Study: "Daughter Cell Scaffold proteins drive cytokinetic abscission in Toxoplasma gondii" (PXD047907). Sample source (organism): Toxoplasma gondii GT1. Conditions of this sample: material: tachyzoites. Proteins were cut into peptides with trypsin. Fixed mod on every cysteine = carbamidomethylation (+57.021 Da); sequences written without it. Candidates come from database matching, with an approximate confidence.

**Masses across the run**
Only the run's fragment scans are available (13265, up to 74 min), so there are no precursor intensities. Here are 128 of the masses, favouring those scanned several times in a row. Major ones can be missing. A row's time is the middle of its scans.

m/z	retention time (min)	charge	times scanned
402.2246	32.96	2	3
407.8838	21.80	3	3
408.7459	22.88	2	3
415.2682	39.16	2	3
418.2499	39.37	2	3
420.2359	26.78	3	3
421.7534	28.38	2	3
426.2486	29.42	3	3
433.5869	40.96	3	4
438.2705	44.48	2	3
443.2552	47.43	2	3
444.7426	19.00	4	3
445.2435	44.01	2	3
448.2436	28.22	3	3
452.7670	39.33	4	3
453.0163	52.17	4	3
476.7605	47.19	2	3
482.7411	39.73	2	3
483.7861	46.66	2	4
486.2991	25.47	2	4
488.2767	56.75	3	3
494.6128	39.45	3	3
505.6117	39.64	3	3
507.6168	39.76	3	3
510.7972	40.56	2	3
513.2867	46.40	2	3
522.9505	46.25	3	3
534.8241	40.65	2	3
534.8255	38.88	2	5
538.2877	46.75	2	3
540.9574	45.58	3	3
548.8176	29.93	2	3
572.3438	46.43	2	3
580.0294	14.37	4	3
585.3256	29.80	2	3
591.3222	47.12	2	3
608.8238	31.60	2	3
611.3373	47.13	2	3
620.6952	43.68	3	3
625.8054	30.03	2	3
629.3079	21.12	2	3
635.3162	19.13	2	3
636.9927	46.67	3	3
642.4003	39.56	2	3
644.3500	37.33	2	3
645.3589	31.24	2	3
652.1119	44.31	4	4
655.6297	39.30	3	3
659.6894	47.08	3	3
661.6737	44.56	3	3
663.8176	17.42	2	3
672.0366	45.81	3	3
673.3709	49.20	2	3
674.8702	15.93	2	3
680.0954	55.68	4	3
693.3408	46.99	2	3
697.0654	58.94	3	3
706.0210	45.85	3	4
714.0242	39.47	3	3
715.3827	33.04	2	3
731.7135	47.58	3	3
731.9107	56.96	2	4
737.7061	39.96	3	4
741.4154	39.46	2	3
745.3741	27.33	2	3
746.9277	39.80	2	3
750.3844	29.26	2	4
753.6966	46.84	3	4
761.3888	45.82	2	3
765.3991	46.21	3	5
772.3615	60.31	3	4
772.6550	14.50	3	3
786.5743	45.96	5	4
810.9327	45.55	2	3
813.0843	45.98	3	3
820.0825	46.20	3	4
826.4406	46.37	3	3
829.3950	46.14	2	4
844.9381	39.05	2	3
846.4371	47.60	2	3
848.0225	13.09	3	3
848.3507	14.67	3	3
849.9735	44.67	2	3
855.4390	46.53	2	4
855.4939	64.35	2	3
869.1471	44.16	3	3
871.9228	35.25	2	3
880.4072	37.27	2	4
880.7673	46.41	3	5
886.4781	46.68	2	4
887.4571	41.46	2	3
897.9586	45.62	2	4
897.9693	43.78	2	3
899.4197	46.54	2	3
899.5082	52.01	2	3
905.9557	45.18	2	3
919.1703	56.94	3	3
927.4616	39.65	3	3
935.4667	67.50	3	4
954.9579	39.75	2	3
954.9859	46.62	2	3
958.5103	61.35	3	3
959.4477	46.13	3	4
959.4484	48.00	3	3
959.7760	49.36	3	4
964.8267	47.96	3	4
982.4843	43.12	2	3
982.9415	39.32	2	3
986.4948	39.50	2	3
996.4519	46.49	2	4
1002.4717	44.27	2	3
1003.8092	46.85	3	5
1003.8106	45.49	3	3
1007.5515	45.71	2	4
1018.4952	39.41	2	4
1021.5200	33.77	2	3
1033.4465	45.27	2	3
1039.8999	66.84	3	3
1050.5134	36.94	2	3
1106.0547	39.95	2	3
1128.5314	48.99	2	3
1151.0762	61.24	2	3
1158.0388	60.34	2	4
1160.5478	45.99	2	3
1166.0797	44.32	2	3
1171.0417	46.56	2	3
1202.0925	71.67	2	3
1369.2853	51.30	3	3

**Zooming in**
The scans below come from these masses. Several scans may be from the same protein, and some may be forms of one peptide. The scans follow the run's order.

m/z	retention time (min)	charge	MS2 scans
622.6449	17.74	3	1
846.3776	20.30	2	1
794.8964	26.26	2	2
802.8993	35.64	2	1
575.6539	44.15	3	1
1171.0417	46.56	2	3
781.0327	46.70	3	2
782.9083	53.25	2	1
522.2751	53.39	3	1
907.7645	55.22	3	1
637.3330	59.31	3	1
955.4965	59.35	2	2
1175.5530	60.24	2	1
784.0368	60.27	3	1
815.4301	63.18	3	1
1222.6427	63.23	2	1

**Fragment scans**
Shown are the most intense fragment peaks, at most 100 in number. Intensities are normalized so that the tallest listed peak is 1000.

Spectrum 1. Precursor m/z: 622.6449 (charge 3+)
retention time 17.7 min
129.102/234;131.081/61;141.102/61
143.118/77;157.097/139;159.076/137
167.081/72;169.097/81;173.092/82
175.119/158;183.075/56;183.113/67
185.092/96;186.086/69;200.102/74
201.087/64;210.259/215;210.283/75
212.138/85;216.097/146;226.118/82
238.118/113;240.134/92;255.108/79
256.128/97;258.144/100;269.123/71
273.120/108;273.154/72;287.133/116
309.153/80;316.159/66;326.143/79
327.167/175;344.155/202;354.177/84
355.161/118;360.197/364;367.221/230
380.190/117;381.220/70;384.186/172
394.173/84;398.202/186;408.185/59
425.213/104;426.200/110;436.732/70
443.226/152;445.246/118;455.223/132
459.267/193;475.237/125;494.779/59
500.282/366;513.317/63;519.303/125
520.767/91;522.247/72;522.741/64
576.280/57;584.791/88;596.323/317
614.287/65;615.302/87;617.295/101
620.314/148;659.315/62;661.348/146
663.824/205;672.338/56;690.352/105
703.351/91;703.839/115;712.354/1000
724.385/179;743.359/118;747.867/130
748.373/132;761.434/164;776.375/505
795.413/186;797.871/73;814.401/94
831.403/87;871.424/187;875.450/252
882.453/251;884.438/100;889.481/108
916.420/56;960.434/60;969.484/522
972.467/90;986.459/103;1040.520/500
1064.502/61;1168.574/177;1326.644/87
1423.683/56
Candidate: VGTNAPSAQASSAQHVGGAR (99%)
Source protein: Protein transport protein Sec61 subunit beta (TGGT1_211040, A0A125YP58)
Fragment annotation:
m/z 129.102: a2
m/z 131.081: internal GT-CO
m/z 141.102: internal AP-CO
m/z 157.097: b2
m/z 159.076: internal GT
m/z 167.081: internal PS-H2O
m/z 169.097: internal AP
m/z 175.119: y1
m/z 185.092: internal PS
m/z 186.086: internal NA
m/z 200.102: internal AQ
m/z 216.097: internal TN
m/z 238.118: internal APS-H2O
m/z 240.134: b3-H2O
m/z 255.108: internal GTN-H2O
m/z 256.128: internal APS
m/z 258.144: b3
m/z 269.123: internal TNA-H2O
m/z 273.120: internal GTN
m/z 287.133: internal TNA
m/z 327.167: internal APSA
m/z 344.155: internal GTNA
m/z 354.177: b4-H2O
m/z 355.161: b4-NH3
m/z 360.197: y4
m/z 384.186: internal TNAP
m/z 425.213: b5-H2O
m/z 426.200: b5-NH3
m/z 443.226: b5
m/z 455.223: internal PSAQA
m/z 459.267: y5
m/z 520.767: y11^2+
m/z 576.280: y12-NH3^2+
m/z 584.791: y12^2+
m/z 596.323: y6
m/z 620.314: y13^2+
m/z 663.824: y14^2+
m/z 703.351: y15-H2O^2+
m/z 703.839: y15-NH3^2+
m/z 712.354: y15^2+
m/z 724.385: y7
m/z 747.867: y16^2+
m/z 748.373: y16^2+ 13C
m/z 795.413: y8
m/z 882.453: y9
m/z 969.484: y10
m/z 1040.520: y11
m/z 1168.574: y12
m/z 1326.644: y14
m/z 1423.683: y15

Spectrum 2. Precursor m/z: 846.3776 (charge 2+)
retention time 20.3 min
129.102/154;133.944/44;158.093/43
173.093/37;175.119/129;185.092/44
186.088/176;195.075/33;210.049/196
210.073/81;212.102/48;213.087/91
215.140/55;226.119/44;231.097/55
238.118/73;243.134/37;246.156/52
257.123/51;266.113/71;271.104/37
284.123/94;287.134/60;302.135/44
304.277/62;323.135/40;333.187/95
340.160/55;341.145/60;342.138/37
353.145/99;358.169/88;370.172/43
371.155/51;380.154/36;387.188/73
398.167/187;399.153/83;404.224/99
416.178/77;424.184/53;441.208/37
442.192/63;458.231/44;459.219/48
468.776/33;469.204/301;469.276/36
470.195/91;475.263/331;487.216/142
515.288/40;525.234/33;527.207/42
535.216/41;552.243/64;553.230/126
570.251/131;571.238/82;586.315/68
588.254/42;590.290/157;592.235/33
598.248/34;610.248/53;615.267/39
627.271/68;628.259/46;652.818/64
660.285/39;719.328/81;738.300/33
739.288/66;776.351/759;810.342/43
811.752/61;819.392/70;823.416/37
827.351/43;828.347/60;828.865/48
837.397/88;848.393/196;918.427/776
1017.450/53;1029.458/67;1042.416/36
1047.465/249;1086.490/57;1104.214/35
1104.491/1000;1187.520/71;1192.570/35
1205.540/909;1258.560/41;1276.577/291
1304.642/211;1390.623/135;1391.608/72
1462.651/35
Candidate: ETANATGEAAGEDAASAR (99%)
Source protein: UDP-N-acetylglucosamine diphosphorylase (TGGT1_264780, S7UH16)
Fragment annotation:
m/z 158.093: y1-NH3
m/z 173.093: internal TA
m/z 175.119: y1
m/z 186.088: internal AN
m/z 213.087: b2-H2O
m/z 231.097: b2
m/z 246.156: y2
m/z 257.123: internal ANA
m/z 284.123: b3-H2O
m/z 287.134: internal TAN
m/z 302.135: b3
m/z 333.187: y3
m/z 358.169: internal TANA
m/z 398.167: b4-H2O
m/z 399.153: b4-NH3
m/z 404.224: y4
m/z 416.178: b4
m/z 458.231: y5-NH3
m/z 459.219: a5
m/z 469.204: b5-H2O
m/z 470.195: b5-NH3
m/z 475.263: y5
m/z 487.216: b5
m/z 570.251: b6-H2O
m/z 571.238: b6-NH3
m/z 588.254: b6
m/z 590.290: y6
m/z 627.271: b7-H2O
m/z 628.259: b7-NH3
m/z 719.328: y7
m/z 776.351: y8
m/z 827.351: b9-H2O
m/z 828.347: b9-NH3
m/z 918.427: y10
m/z 1029.458: y11-H2O
m/z 1047.465: y11
m/z 1086.490: y12-H2O
m/z 1104.491: y12
m/z 1187.520: y13-H2O
m/z 1205.540: y13
m/z 1258.560: y14-H2O
m/z 1276.577: y14
m/z 1390.623: y15

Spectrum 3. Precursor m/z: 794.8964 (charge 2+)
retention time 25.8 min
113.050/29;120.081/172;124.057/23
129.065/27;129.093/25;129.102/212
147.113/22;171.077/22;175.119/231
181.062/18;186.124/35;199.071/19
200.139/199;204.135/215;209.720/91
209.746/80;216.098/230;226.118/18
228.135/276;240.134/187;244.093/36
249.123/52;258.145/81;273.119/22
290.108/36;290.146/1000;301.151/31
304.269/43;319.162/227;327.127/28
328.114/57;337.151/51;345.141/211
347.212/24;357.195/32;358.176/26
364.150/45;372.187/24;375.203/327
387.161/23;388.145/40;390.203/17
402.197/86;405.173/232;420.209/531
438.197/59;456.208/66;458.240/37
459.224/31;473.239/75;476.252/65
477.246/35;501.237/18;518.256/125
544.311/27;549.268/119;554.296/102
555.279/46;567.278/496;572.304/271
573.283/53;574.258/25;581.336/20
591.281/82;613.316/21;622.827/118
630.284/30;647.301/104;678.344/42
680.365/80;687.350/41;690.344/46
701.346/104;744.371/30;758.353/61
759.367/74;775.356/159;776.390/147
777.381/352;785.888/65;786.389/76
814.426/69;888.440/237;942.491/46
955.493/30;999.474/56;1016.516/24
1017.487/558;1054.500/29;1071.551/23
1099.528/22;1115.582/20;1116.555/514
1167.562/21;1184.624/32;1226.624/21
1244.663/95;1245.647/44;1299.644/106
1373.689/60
Candidate: no confident match

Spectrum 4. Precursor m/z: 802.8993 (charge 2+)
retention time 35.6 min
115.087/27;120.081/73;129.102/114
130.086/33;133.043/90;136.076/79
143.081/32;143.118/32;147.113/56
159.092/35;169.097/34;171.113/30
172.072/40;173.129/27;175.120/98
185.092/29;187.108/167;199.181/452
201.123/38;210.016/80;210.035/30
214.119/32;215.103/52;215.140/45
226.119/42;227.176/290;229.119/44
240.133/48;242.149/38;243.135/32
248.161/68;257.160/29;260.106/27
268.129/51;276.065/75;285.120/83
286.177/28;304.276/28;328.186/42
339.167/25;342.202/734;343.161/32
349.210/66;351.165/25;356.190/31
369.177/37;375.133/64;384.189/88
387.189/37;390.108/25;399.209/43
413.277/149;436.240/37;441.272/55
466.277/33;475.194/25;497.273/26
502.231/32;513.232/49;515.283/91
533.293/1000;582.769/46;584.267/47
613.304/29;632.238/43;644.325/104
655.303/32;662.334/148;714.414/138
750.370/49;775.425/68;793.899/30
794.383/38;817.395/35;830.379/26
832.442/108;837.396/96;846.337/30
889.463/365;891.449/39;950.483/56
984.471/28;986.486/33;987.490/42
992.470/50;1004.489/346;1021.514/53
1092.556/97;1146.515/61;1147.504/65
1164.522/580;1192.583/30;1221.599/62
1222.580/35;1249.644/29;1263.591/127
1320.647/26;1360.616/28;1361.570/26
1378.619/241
Candidate: LLDVCDGGLEPSTTK (99%)
Source protein: Cyclin-dependent kinase 2 homolog (TGGT1_218220, A0A125YRL6)
Fragment annotation:
m/z 129.102: y1-H2O
m/z 130.086: y1-NH3
m/z 133.043: immonium C(cam)
m/z 143.118: internal GL-CO
m/z 147.113: y1
m/z 171.113: internal GL
m/z 185.092: internal PS
m/z 187.108: internal DV-CO
m/z 199.181: a2
m/z 201.123: internal LD-CO
m/z 215.103: internal DV
m/z 215.140: internal LE-CO
m/z 227.176: b2
m/z 229.119: internal LD
m/z 243.135: internal LE
m/z 248.161: y2
m/z 260.106: internal VC
m/z 276.065: internal CD
m/z 328.186: internal LDV
m/z 342.202: b3
m/z 343.161: internal DGGL
m/z 349.210: y3
m/z 375.133: internal DVC
m/z 387.189: internal PSTT
m/z 390.108: internal CDGG
m/z 413.277: a4
m/z 436.240: y4
m/z 441.272: b4
m/z 515.283: y5-H2O
m/z 533.293: y5
m/z 582.769: y11^2+
m/z 644.325: y6-H2O
m/z 662.334: y6
m/z 775.425: y7
m/z 793.899: prec-H2O^2+
m/z 794.383: prec-NH3^2+
m/z 830.379: b8
m/z 832.442: y8
m/z 889.463: y9
m/z 986.486: y10-H2O
m/z 1004.489: y10
m/z 1146.515: y11-H2O
m/z 1147.504: y11-NH3
m/z 1164.522: y11
m/z 1263.591: y12
m/z 1360.616: y13-H2O
m/z 1378.619: y13

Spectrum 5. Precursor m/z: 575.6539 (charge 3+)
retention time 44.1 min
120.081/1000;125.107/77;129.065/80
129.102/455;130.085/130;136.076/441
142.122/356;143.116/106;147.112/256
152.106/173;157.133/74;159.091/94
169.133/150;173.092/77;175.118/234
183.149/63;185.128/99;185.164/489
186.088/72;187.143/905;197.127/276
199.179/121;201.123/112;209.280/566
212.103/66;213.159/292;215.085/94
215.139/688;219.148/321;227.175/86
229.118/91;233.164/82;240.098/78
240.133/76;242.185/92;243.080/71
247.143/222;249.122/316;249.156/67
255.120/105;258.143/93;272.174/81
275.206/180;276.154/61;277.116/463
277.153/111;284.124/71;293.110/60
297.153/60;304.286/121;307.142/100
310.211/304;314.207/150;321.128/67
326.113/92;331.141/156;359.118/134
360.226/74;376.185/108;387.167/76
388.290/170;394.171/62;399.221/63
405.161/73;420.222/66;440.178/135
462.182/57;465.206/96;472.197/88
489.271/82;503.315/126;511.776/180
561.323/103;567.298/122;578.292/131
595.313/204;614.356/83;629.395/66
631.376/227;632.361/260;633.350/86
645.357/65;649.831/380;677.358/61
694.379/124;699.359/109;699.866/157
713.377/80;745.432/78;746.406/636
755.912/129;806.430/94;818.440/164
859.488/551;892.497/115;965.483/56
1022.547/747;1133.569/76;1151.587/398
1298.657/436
Candidate: LTLVFEYLDQDLKK (99%)
Source protein: Cyclin-dependent kinase 2 homolog (TGGT1_218220, A0A125YRL6)
Fragment annotation:
m/z 120.081: immonium F
m/z 129.102: y1-H2O
m/z 130.085: y1-NH3
m/z 136.076: immonium Y
m/z 147.112: y1
m/z 185.164: internal LV-CO
m/z 187.143: a2
m/z 197.127: b2-H2O
m/z 201.123: internal LD-CO
m/z 213.159: internal LV
m/z 215.139: b2
m/z 219.148: internal VF-CO
m/z 229.118: internal LD
m/z 242.185: internal LK
m/z 247.143: internal VF
m/z 249.122: internal FE-CO
m/z 275.206: y2
m/z 277.116: internal FE
m/z 277.153: internal YL
m/z 293.110: internal EY
m/z 310.211: b3-H2O
m/z 314.207: internal TLV
m/z 359.118: internal DQD
m/z 360.226: internal LVF
m/z 376.185: internal VFE
m/z 388.290: y3
m/z 440.178: internal FEY
m/z 489.271: internal LVFE
m/z 503.315: y4
m/z 511.776: y8^2+
m/z 567.298: y9-H2O^2+
m/z 614.356: y5-NH3
m/z 631.376: y5
m/z 649.831: y10^2+
m/z 699.359: y11^2+
m/z 699.866: y11^2+ 13C
m/z 746.406: y6
m/z 755.912: y12^2+
m/z 806.430: y13^2+
m/z 859.488: y7
m/z 1022.547: y8
m/z 1133.569: y9-H2O
m/z 1151.587: y9
m/z 1298.657: y10

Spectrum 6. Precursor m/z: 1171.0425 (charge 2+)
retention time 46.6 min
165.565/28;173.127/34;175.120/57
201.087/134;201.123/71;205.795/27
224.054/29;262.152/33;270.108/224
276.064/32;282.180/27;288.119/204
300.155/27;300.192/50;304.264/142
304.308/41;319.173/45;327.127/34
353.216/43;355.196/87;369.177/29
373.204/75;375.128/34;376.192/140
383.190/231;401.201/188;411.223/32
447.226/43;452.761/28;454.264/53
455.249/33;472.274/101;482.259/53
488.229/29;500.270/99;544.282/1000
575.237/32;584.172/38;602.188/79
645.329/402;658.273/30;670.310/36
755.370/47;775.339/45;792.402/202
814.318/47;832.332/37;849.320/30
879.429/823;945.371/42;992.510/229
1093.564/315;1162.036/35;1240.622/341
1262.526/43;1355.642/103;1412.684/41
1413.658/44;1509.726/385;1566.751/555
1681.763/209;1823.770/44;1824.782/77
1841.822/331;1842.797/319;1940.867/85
Candidate: AESLVCDGPGDFTISFTPAGGSR (99%)
Source protein: isocitrate dehydrogenase (NADP(+)) (TGGT1_313140, S7W894)
Fragment annotation:
m/z 173.127: internal SL-CO
m/z 175.120: y1
m/z 201.087: b2
m/z 201.123: internal SL
m/z 262.152: y2
m/z 270.108: b3-H2O
m/z 276.064: internal CD
m/z 282.180: internal SLV-H2O
m/z 288.119: b3
m/z 300.192: internal SLV
m/z 319.173: y3
m/z 327.127: internal DGPG
m/z 373.204: a4
m/z 376.192: y4
m/z 383.190: b4-H2O
m/z 401.201: b4
m/z 447.226: y5
m/z 472.274: a5
m/z 482.259: b5-H2O
m/z 500.270: b5
m/z 544.282: y6
m/z 645.329: y7
m/z 755.370: y15^2+
m/z 775.339: b7
m/z 792.402: y8
m/z 879.429: y9
m/z 992.510: y10
m/z 1093.564: y11
m/z 1162.036: prec-H2O^2+
m/z 1240.622: y12
m/z 1355.642: y13
m/z 1412.684: y14
m/z 1509.726: y15
m/z 1566.751: y16
m/z 1681.763: y17
m/z 1823.770: y18-H2O
m/z 1824.782: y18-NH3
m/z 1841.822: y18
m/z 1940.867: y19

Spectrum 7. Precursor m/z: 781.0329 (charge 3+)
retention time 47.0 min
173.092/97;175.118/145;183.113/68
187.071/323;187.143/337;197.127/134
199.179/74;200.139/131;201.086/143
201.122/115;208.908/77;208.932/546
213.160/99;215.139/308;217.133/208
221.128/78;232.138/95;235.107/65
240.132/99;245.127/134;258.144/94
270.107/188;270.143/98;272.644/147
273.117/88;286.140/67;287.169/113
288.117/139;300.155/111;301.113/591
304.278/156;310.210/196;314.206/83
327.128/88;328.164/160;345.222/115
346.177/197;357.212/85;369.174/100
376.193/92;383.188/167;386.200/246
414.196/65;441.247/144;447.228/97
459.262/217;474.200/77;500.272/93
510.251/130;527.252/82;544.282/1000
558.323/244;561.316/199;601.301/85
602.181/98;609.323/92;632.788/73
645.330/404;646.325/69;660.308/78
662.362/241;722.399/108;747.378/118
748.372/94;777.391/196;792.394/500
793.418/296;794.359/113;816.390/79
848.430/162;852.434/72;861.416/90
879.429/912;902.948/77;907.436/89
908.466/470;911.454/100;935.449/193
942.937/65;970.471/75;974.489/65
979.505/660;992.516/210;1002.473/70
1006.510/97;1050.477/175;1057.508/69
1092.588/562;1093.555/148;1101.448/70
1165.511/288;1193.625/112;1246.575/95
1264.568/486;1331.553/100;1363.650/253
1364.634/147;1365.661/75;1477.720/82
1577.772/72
Same neutral mass as scan 6, at another charge and at about the same time. Shared peaks include scan 6's y4, y5, y6, y7, y8, y9, y10 and y11.
Candidate: AESLVCDGPGDFTISFTPAGGSR (99%)
Source protein: isocitrate dehydrogenase (NADP(+)) (TGGT1_313140, S7W894)
Fragment annotation:
m/z 173.092: a2
m/z 175.118: y1
m/z 201.086: b2
m/z 245.127: y2-NH3
m/z 270.107: b3-H2O
m/z 270.143: internal TPA
m/z 272.644: y6^2+
m/z 273.117: internal AGGS
m/z 288.117: b3
m/z 327.128: internal DGPG
m/z 328.164: internal FTP-H2O
m/z 346.177: internal FTP
m/z 376.193: y4
m/z 383.188: b4-H2O
m/z 447.228: y5
m/z 500.272: b5
m/z 527.252: y6-NH3
m/z 544.282: y6
m/z 645.330: y7
m/z 660.308: b6
m/z 792.394: y8
m/z 861.416: y9-H2O
m/z 879.429: y9
m/z 974.489: y10-H2O
m/z 992.516: y10
m/z 1093.555: y11
m/z 1101.448: b11
m/z 1331.553: b13-H2O

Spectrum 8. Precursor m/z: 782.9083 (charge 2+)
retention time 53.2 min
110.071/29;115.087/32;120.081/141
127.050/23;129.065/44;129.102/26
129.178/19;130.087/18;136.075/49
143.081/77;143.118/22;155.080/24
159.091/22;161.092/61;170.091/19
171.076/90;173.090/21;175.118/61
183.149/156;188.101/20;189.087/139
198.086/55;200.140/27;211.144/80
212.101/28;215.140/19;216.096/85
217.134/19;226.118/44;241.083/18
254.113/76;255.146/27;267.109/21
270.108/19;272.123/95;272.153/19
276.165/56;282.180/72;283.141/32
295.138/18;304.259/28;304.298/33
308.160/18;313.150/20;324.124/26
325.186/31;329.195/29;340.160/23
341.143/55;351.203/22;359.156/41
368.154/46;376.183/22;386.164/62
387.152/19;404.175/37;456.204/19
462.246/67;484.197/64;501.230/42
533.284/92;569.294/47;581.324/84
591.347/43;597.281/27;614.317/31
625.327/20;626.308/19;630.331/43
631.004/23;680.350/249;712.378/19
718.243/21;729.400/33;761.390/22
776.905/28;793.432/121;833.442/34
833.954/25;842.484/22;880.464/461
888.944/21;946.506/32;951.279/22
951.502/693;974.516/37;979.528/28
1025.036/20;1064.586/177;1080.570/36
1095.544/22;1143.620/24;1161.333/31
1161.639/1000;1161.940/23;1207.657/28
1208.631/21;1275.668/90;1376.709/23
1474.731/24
Candidate: TSTNPIASIFAWTR (99%)
Source protein: isocitrate dehydrogenase (NADP(+)) (TGGT1_313140, S7W894)
Fragment annotation:
m/z 120.081: immonium F
m/z 159.091: immonium W
m/z 161.092: a2
m/z 171.076: b2-H2O
m/z 175.118: y1
m/z 183.149: internal PI-CO
m/z 188.101: internal TN-CO
m/z 189.087: b2
m/z 198.086: internal TN-H2O
m/z 211.144: internal PI
m/z 212.101: internal NP
m/z 216.096: internal TN
m/z 272.123: b3-H2O
m/z 276.165: y2
m/z 282.180: internal PIA
m/z 295.138: internal TNP-H2O
m/z 313.150: internal TNP
m/z 325.186: internal NPI
m/z 376.183: a4
m/z 386.164: b4-H2O
m/z 387.152: b4-NH3
m/z 404.175: b4
m/z 462.246: y3
m/z 484.197: b5-NH3
m/z 501.230: b5
m/z 533.284: y4
m/z 581.324: y10^2+
m/z 597.281: b6-NH3
m/z 614.317: b6
m/z 680.350: y5
m/z 793.432: y6
m/z 880.464: y7
m/z 951.502: y8
m/z 1064.586: y9
m/z 1143.620: y10-H2O
m/z 1161.639: y10
m/z 1275.668: y11

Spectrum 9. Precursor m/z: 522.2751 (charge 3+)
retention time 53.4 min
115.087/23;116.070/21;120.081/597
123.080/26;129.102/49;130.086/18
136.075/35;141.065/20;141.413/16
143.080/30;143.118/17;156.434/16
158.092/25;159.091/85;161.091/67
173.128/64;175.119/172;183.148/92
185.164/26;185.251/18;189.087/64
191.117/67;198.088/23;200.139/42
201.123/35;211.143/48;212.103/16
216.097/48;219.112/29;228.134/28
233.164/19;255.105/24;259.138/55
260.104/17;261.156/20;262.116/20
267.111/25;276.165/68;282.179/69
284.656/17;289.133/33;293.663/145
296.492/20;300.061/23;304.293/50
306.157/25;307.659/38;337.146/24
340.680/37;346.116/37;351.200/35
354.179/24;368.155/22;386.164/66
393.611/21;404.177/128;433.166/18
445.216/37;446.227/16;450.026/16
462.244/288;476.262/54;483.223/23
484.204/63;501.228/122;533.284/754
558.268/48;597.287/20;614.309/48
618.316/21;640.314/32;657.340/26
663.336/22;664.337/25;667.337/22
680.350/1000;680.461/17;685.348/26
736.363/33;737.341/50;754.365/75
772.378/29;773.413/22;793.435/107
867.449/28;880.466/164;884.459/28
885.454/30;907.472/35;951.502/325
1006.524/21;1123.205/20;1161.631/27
The same neutral mass as scan 8, at another charge and at about the same time. The peaks in common include that scan's y2, y3, y4, y5, y6, y7, y8 and y10.
Candidate: TSTNPIASIFAWTR (99%)
Source protein: isocitrate dehydrogenase (NADP(+)) (TGGT1_313140, S7W894)
Fragment annotation:
m/z 120.081: immonium F
m/z 158.092: y1-NH3
m/z 159.091: immonium W
m/z 161.091: a2
m/z 173.128: internal SI-CO
m/z 175.119: y1
m/z 183.148: internal PI-CO
m/z 189.087: b2
m/z 191.117: internal FA-CO
m/z 198.088: internal TN-H2O
m/z 201.123: internal SI
m/z 211.143: internal PI
m/z 212.103: internal NP
m/z 216.097: internal TN
m/z 219.112: internal FA
m/z 259.138: y2-NH3
m/z 276.165: y2
m/z 282.179: internal PIA
m/z 340.680: y5^2+
m/z 386.164: b4-H2O
m/z 404.177: b4
m/z 445.216: y3-NH3
m/z 462.244: y3
m/z 476.262: y8^2+
m/z 483.223: b5-H2O
m/z 484.204: b5-NH3
m/z 501.228: b5
m/z 533.284: y4
m/z 597.287: b6-NH3
m/z 614.309: b6
m/z 663.336: y5-NH3
m/z 667.337: b7-H2O
m/z 680.350: y5
m/z 685.348: b7
m/z 754.365: b8-H2O
m/z 772.378: b8
m/z 793.435: y6
m/z 867.449: b9-H2O
m/z 880.466: y7
m/z 885.454: b9
m/z 951.502: y8
m/z 1161.631: y10

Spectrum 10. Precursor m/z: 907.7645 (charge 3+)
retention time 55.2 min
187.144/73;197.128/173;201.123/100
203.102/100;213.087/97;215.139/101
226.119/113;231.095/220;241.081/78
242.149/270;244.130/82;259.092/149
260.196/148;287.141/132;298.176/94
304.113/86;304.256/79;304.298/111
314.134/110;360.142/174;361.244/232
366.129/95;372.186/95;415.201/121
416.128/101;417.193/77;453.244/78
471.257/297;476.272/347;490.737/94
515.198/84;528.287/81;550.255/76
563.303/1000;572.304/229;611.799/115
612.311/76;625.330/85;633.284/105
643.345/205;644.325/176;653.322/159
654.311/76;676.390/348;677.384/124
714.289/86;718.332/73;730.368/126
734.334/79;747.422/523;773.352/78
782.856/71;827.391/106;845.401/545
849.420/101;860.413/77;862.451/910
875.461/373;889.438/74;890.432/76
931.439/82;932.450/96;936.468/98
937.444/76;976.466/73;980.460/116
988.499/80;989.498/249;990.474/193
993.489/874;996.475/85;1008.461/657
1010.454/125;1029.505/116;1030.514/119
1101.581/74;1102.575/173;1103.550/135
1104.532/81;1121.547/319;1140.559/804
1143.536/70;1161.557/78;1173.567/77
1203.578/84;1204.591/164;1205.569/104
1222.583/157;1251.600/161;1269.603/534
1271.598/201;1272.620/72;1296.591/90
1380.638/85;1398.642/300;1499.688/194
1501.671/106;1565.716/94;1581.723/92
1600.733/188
Candidate: GADKVTASDYLTTEEFMDAISDTLK (99%)
Source protein: isocitrate dehydrogenase (NADP(+)) (TGGT1_313140, S7W894)
Fragment annotation:
m/z 187.144: internal LT-CO
m/z 197.128: internal LT-H2O
m/z 201.123: internal VT
m/z 203.102: internal TT
m/z 213.087: internal TE-H2O
m/z 215.139: internal LT
m/z 231.095: internal TE
m/z 241.081: internal EE-H2O
m/z 244.130: internal DK
m/z 259.092: internal EE
m/z 260.196: y2
m/z 304.113: internal SDT
m/z 360.142: internal TEE
m/z 361.244: y3
m/z 366.129: internal SDY
m/z 372.186: b4
m/z 453.244: b5-H2O
m/z 471.257: b5
m/z 476.272: y4
m/z 563.303: y5
m/z 572.304: b6
m/z 611.799: b12^2+
m/z 625.330: b7-H2O
m/z 643.345: b7
m/z 653.322: b13-H2O^2+
m/z 676.390: y6
m/z 718.332: b14-NH3^2+
m/z 730.368: b8
m/z 747.422: y7
m/z 782.856: b15-NH3^2+
m/z 827.391: b9-H2O
m/z 845.401: b9
m/z 862.451: y8
m/z 976.466: y9-NH3
m/z 993.489: y9
m/z 1008.461: b10
m/z 1121.547: b11
m/z 1140.559: y10
m/z 1204.591: b12-H2O
m/z 1205.569: b12-NH3
m/z 1222.583: b12
m/z 1251.600: y11-H2O
m/z 1269.603: y11
m/z 1380.638: y12-H2O
m/z 1398.642: y12
m/z 1499.688: y13
m/z 1581.723: b15
m/z 1600.733: y14

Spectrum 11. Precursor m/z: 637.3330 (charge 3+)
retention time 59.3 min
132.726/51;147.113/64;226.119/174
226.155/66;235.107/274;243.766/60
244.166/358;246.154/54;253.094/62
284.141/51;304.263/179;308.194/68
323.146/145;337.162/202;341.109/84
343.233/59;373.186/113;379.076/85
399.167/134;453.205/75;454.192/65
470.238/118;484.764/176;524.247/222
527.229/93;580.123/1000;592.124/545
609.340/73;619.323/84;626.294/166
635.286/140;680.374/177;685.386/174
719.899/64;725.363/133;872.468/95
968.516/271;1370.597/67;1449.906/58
Candidate: DFPQFPPLPWDQVVPK (90%)
Source protein: Cyclin-dependent kinase 2 homolog (TGGT1_218220, A0A125YRL6)
Fragment annotation:
m/z 147.113: y1
m/z 226.155: y2-H2O
m/z 235.107: a2
m/z 244.166: y2
m/z 343.233: y3
m/z 373.186: internal FPQ
m/z 399.167: internal PWD
m/z 470.238: internal PQFP
m/z 484.764: y8^2+
m/z 626.294: internal PWDQV
m/z 635.286: b5
m/z 680.374: internal PQFPPL
m/z 685.386: y6
m/z 725.363: internal PWDQVV
m/z 968.516: y8

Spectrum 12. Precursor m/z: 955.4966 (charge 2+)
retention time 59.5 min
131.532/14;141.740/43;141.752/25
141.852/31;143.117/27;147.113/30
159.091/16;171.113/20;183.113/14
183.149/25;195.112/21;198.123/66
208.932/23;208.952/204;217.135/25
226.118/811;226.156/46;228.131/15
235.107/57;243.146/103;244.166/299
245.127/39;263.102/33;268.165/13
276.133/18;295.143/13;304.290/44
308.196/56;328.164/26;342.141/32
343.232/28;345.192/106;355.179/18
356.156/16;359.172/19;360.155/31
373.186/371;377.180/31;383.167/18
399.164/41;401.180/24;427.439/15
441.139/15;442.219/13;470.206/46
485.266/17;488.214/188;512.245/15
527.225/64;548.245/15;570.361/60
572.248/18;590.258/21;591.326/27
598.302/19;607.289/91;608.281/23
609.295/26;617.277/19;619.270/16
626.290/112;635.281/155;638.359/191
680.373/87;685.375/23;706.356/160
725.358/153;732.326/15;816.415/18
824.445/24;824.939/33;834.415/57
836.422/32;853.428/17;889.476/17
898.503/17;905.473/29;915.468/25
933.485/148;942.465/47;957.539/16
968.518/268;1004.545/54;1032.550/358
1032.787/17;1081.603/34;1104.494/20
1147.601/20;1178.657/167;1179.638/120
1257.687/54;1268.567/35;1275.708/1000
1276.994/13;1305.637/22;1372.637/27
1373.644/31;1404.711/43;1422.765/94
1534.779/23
The same neutral mass as scan 11, at another charge and at about the same time. Recurring here: that scan's b5, y1, y2, y3 and y8.
Candidate: DFPQFPPLPWDQVVPK (99%)
Source protein: Cyclin-dependent kinase 2 homolog (TGGT1_218220, A0A125YRL6)
Fragment annotation:
m/z 147.113: y1
m/z 159.091: immonium W
m/z 226.156: y2-H2O
m/z 235.107: a2
m/z 244.166: y2
m/z 263.102: b2
m/z 308.196: internal PPL
m/z 342.141: b3-H2O
m/z 343.232: y3
m/z 360.155: b3
m/z 373.186: internal FPQ
m/z 399.164: internal PWD
m/z 470.206: b4-H2O
m/z 488.214: b4
m/z 527.225: internal PWDQ
m/z 570.361: y5
m/z 591.326: internal PPLPW
m/z 607.289: a5
m/z 617.277: b5-H2O
m/z 626.290: internal PWDQV
m/z 635.281: b5
m/z 638.359: y11^2+
m/z 680.373: internal PQFPPL
m/z 706.356: internal PPLPWD
m/z 725.358: internal PWDQVV
m/z 732.326: b6
m/z 824.445: y14^2+
m/z 824.939: y14^2+ 13C
m/z 889.476: y15-NH3^2+
m/z 942.465: b8
m/z 968.518: y8
m/z 1081.603: y9
m/z 1178.657: y10
m/z 1257.687: y11-H2O
m/z 1275.708: y11
m/z 1422.765: y12

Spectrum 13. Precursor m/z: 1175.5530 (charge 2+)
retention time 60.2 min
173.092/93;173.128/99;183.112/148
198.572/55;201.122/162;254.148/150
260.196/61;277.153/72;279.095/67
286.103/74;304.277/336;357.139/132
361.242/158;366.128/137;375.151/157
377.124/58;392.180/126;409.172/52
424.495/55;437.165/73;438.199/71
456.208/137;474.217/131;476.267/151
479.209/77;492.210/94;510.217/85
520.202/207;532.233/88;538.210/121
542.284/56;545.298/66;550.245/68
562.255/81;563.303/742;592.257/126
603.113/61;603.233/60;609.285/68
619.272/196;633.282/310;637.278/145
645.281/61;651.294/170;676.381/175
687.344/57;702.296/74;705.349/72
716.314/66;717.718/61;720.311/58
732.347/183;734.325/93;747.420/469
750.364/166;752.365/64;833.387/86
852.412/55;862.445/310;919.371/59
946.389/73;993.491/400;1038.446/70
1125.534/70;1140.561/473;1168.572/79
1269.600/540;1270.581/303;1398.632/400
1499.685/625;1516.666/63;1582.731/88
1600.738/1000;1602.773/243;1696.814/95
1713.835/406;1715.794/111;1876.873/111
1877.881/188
Relative to scan 10, this peptide measures about 371.18 Da lighter. Shared peaks include scan 10's y7, y8, y9, y10, y11, y12, y13 and y14. Shifted by that mass: scan 10's b6 to 201.122 (b2 here), b9 to 474.217 (b5 here), b10 to 637.278 (b6 here), b11 to 750.364 (b7 here).
Candidate: VTASDYLTTEEFMDAISDTLK (99%)
Source protein: isocitrate dehydrogenase (NADP(+)) (TGGT1_313140, S7W894)
Fragment annotation:
m/z 173.092: internal TA
m/z 173.128: a2
m/z 183.112: b2-H2O
m/z 201.122: b2
m/z 254.148: b3-H2O
m/z 260.196: y2
m/z 277.153: internal YL
m/z 279.095: internal DY
m/z 361.242: y3
m/z 366.128: internal SDY
m/z 375.151: internal TASD
m/z 392.180: internal DYL
m/z 437.165: internal ASDY
m/z 456.208: b5-H2O
m/z 474.217: b5
m/z 476.267: y4
m/z 479.209: internal SDYL
m/z 545.298: y5-H2O
m/z 563.303: y5
m/z 609.285: a6
m/z 619.272: b6-H2O
m/z 637.278: b6
m/z 676.381: y6
m/z 732.347: b7-H2O
m/z 747.420: y7
m/z 750.364: b7
m/z 833.387: b8-H2O
m/z 862.445: y8
m/z 993.491: y9
m/z 1140.561: y10
m/z 1269.600: y11
m/z 1398.632: y12
m/z 1499.685: y13
m/z 1582.731: y14-H2O
m/z 1600.738: y14
m/z 1713.835: y15
m/z 1876.873: y16
m/z 1877.881: y16 13C

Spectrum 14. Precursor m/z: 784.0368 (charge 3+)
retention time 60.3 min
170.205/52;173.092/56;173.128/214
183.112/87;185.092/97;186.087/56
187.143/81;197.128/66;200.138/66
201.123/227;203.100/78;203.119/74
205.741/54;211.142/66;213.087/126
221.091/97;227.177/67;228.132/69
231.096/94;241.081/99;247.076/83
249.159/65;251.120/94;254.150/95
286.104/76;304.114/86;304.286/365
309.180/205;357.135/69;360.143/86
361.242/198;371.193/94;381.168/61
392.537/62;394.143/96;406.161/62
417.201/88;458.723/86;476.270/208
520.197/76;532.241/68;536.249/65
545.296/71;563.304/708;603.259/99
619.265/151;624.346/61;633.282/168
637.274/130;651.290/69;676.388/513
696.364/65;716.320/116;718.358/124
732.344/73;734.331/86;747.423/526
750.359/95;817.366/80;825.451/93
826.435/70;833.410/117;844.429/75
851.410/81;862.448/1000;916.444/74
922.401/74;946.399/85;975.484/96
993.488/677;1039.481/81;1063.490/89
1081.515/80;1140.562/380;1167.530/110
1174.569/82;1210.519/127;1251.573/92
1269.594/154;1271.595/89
Same neutral mass as scan 13, at another charge and at about the same time. The peaks in common include that scan's y4, y5, y6, y7, y8, y9, y10 and y11.
Candidate: VTASDYLTTEEFMDAISDTLK (99%)
Source protein: isocitrate dehydrogenase (NADP(+)) (TGGT1_313140, S7W894)
Fragment annotation:
m/z 173.092: internal TA
m/z 173.128: a2
m/z 183.112: b2-H2O
m/z 185.092: internal TT-H2O
m/z 201.123: b2
m/z 203.100: internal TT
m/z 213.087: internal TE-H2O
m/z 231.096: internal TE
m/z 247.076: internal MD
m/z 254.150: b3-H2O
m/z 286.104: internal SDT-H2O
m/z 304.114: internal SDT
m/z 361.242: y3
m/z 394.143: internal FMD
m/z 406.161: internal EEF
m/z 476.270: y4
m/z 545.296: y5-H2O
m/z 563.304: y5
m/z 619.265: b6-H2O
m/z 637.274: b6
m/z 676.388: y6
m/z 732.344: b7-H2O
m/z 747.423: y7
m/z 750.359: b7
m/z 833.410: b8-H2O
m/z 844.429: y8-H2O
m/z 851.410: b8
m/z 862.448: y8
m/z 975.484: y9-H2O
m/z 993.488: y9
m/z 1063.490: b10-H2O
m/z 1081.515: b10
m/z 1140.562: y10
m/z 1251.573: y11-H2O
m/z 1269.594: y11

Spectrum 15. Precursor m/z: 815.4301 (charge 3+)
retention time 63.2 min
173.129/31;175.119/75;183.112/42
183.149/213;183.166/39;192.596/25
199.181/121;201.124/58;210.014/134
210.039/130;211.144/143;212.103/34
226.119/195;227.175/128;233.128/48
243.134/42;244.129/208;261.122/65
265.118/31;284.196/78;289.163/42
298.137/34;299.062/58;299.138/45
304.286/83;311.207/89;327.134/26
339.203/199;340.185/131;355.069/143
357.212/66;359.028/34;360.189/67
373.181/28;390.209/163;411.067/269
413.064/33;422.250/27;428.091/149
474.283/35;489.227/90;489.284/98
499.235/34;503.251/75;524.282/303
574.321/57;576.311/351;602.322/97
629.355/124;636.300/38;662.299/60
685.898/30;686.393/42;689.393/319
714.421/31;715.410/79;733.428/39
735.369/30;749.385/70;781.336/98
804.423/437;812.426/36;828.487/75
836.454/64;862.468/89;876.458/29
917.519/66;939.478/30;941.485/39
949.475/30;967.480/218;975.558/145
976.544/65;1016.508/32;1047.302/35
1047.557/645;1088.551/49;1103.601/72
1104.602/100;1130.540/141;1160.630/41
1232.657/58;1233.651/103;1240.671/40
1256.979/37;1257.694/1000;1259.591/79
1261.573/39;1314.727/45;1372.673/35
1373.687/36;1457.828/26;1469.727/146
Candidate: LLFPYVEIPLEYYDLSVTNR (99%)
Source protein: isocitrate dehydrogenase (NADP(+)) (TGGT1_313140, S7W894)
Fragment annotation:
m/z 175.119: y1
m/z 199.181: a2
m/z 227.175: b2
m/z 289.163: y2
m/z 340.185: internal EIP
m/z 360.189: internal PYV
m/z 373.181: y3-NH3
m/z 390.209: y3
m/z 489.284: y4
m/z 503.251: internal PLEY
m/z 576.311: y5
m/z 602.322: internal PYVEI
m/z 689.393: y6
m/z 715.410: b6-H2O
m/z 733.428: b6
m/z 735.369: y12^2+
m/z 781.336: internal PLEYYD
m/z 804.423: y7
m/z 862.468: b7
m/z 949.475: y8-H2O
m/z 967.480: y8
m/z 975.558: b8
m/z 1130.540: y9
m/z 1259.591: y10
m/z 1314.727: b11
m/z 1372.673: y11
m/z 1373.687: y11 13C
m/z 1469.727: y12

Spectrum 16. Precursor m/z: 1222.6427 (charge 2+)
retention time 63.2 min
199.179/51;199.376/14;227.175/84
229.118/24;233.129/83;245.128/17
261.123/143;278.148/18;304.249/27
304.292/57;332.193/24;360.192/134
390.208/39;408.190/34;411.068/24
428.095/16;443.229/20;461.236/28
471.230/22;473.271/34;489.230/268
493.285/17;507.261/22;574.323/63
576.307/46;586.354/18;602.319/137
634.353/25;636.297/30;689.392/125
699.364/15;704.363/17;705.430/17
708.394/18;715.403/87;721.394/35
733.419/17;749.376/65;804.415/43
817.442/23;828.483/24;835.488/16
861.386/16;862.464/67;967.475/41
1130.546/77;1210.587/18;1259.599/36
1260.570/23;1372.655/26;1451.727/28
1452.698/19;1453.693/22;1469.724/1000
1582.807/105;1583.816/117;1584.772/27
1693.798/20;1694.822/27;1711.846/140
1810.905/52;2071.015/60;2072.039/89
Same neutral mass as scan 15, in a different charge state and at about the same time. The peaks in common include that scan's y5, y6, y7, y8, y9, y10, y11 and y12.
Candidate: LLFPYVEIPLEYYDLSVTNR (99%)
Source protein: isocitrate dehydrogenase (NADP(+)) (TGGT1_313140, S7W894)
Fragment annotation:
m/z 199.179: a2
m/z 227.175: b2
m/z 229.118: internal VE
m/z 233.129: internal PY-CO
m/z 245.128: internal FP
m/z 261.123: internal PY
m/z 360.192: internal PYV
m/z 390.208: y3
m/z 408.190: internal FPY
m/z 489.230: internal PYVE
m/z 507.261: internal FPYV
m/z 576.307: y5
m/z 602.319: internal PYVEI
m/z 634.353: b5
m/z 689.392: y6
m/z 699.364: internal PYVEIP
m/z 705.430: a6
m/z 715.403: b6-H2O
m/z 733.419: b6
m/z 804.415: y7
m/z 862.464: b7
m/z 967.475: y8
m/z 1130.546: y9
m/z 1259.599: y10
m/z 1372.655: y11
m/z 1451.727: y12-H2O
m/z 1452.698: y12-NH3
m/z 1453.693: y12-NH3 13C
m/z 1469.724: y12
m/z 1582.807: y13
m/z 1583.816: y13 13C
m/z 1694.822: y14-NH3
m/z 1711.846: y14
m/z 1810.905: y15
m/z 2071.015: y17

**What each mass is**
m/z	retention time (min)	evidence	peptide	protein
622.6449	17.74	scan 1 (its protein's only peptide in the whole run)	VGTNAPSAQASSAQHVGGAR	Protein transport protein Sec61 subunit beta (A0A125YP58) (rests on one peptide)
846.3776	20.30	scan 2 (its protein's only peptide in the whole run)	ETANATGEAAGEDAASAR	UDP-N-acetylglucosamine diphosphorylase (S7UH16) (rests on one peptide)
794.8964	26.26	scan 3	no label	-
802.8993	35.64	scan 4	LLDVCDGGLEPSTTK	Cyclin-dependent kinase 2 homolog (A0A125YRL6)
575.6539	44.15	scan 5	LTLVFEYLDQDLKK	Cyclin-dependent kinase 2 homolog (A0A125YRL6)
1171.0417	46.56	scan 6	AESLVCDGPGDFTISFTPAGGSR	isocitrate dehydrogenase (NADP(+)) (S7W894)
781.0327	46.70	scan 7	AESLVCDGPGDFTISFTPAGGSR	isocitrate dehydrogenase (NADP(+)) (S7W894)
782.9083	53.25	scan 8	TSTNPIASIFAWTR	isocitrate dehydrogenase (NADP(+)) (S7W894)
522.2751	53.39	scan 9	TSTNPIASIFAWTR	isocitrate dehydrogenase (NADP(+)) (S7W894)
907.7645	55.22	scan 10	GADKVTASDYLTTEEFMDAISDTLK	isocitrate dehydrogenase (NADP(+)) (S7W894)
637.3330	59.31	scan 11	DFPQFPPLPWDQVVPK	Cyclin-dependent kinase 2 homolog (A0A125YRL6)
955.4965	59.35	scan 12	DFPQFPPLPWDQVVPK	Cyclin-dependent kinase 2 homolog (A0A125YRL6)
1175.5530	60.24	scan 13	VTASDYLTTEEFMDAISDTLK	isocitrate dehydrogenase (NADP(+)) (S7W894)
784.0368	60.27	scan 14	VTASDYLTTEEFMDAISDTLK	isocitrate dehydrogenase (NADP(+)) (S7W894)
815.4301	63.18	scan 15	LLFPYVEIPLEYYDLSVTNR	isocitrate dehydrogenase (NADP(+)) (S7W894)
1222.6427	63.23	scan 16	LLFPYVEIPLEYYDLSVTNR	isocitrate dehydrogenase (NADP(+)) (S7W894)

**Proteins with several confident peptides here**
- Scans 4, 5, 11 and 12: 3 peptides of Cyclin-dependent kinase 2 homolog (TGGT1_218220, A0A125YRL6). These scans cover residues 75-103 and 237-252 of its 300 residues.
- Scans 6, 7, 8, 9, 10, 13, 14, 15 and 16: 5 peptides of isocitrate dehydrogenase (NADP(+)) (TGGT1_313140, S7W894). These scans cover residues 202-221, 313-335, 495-508 and 552-576 of its 621 residues.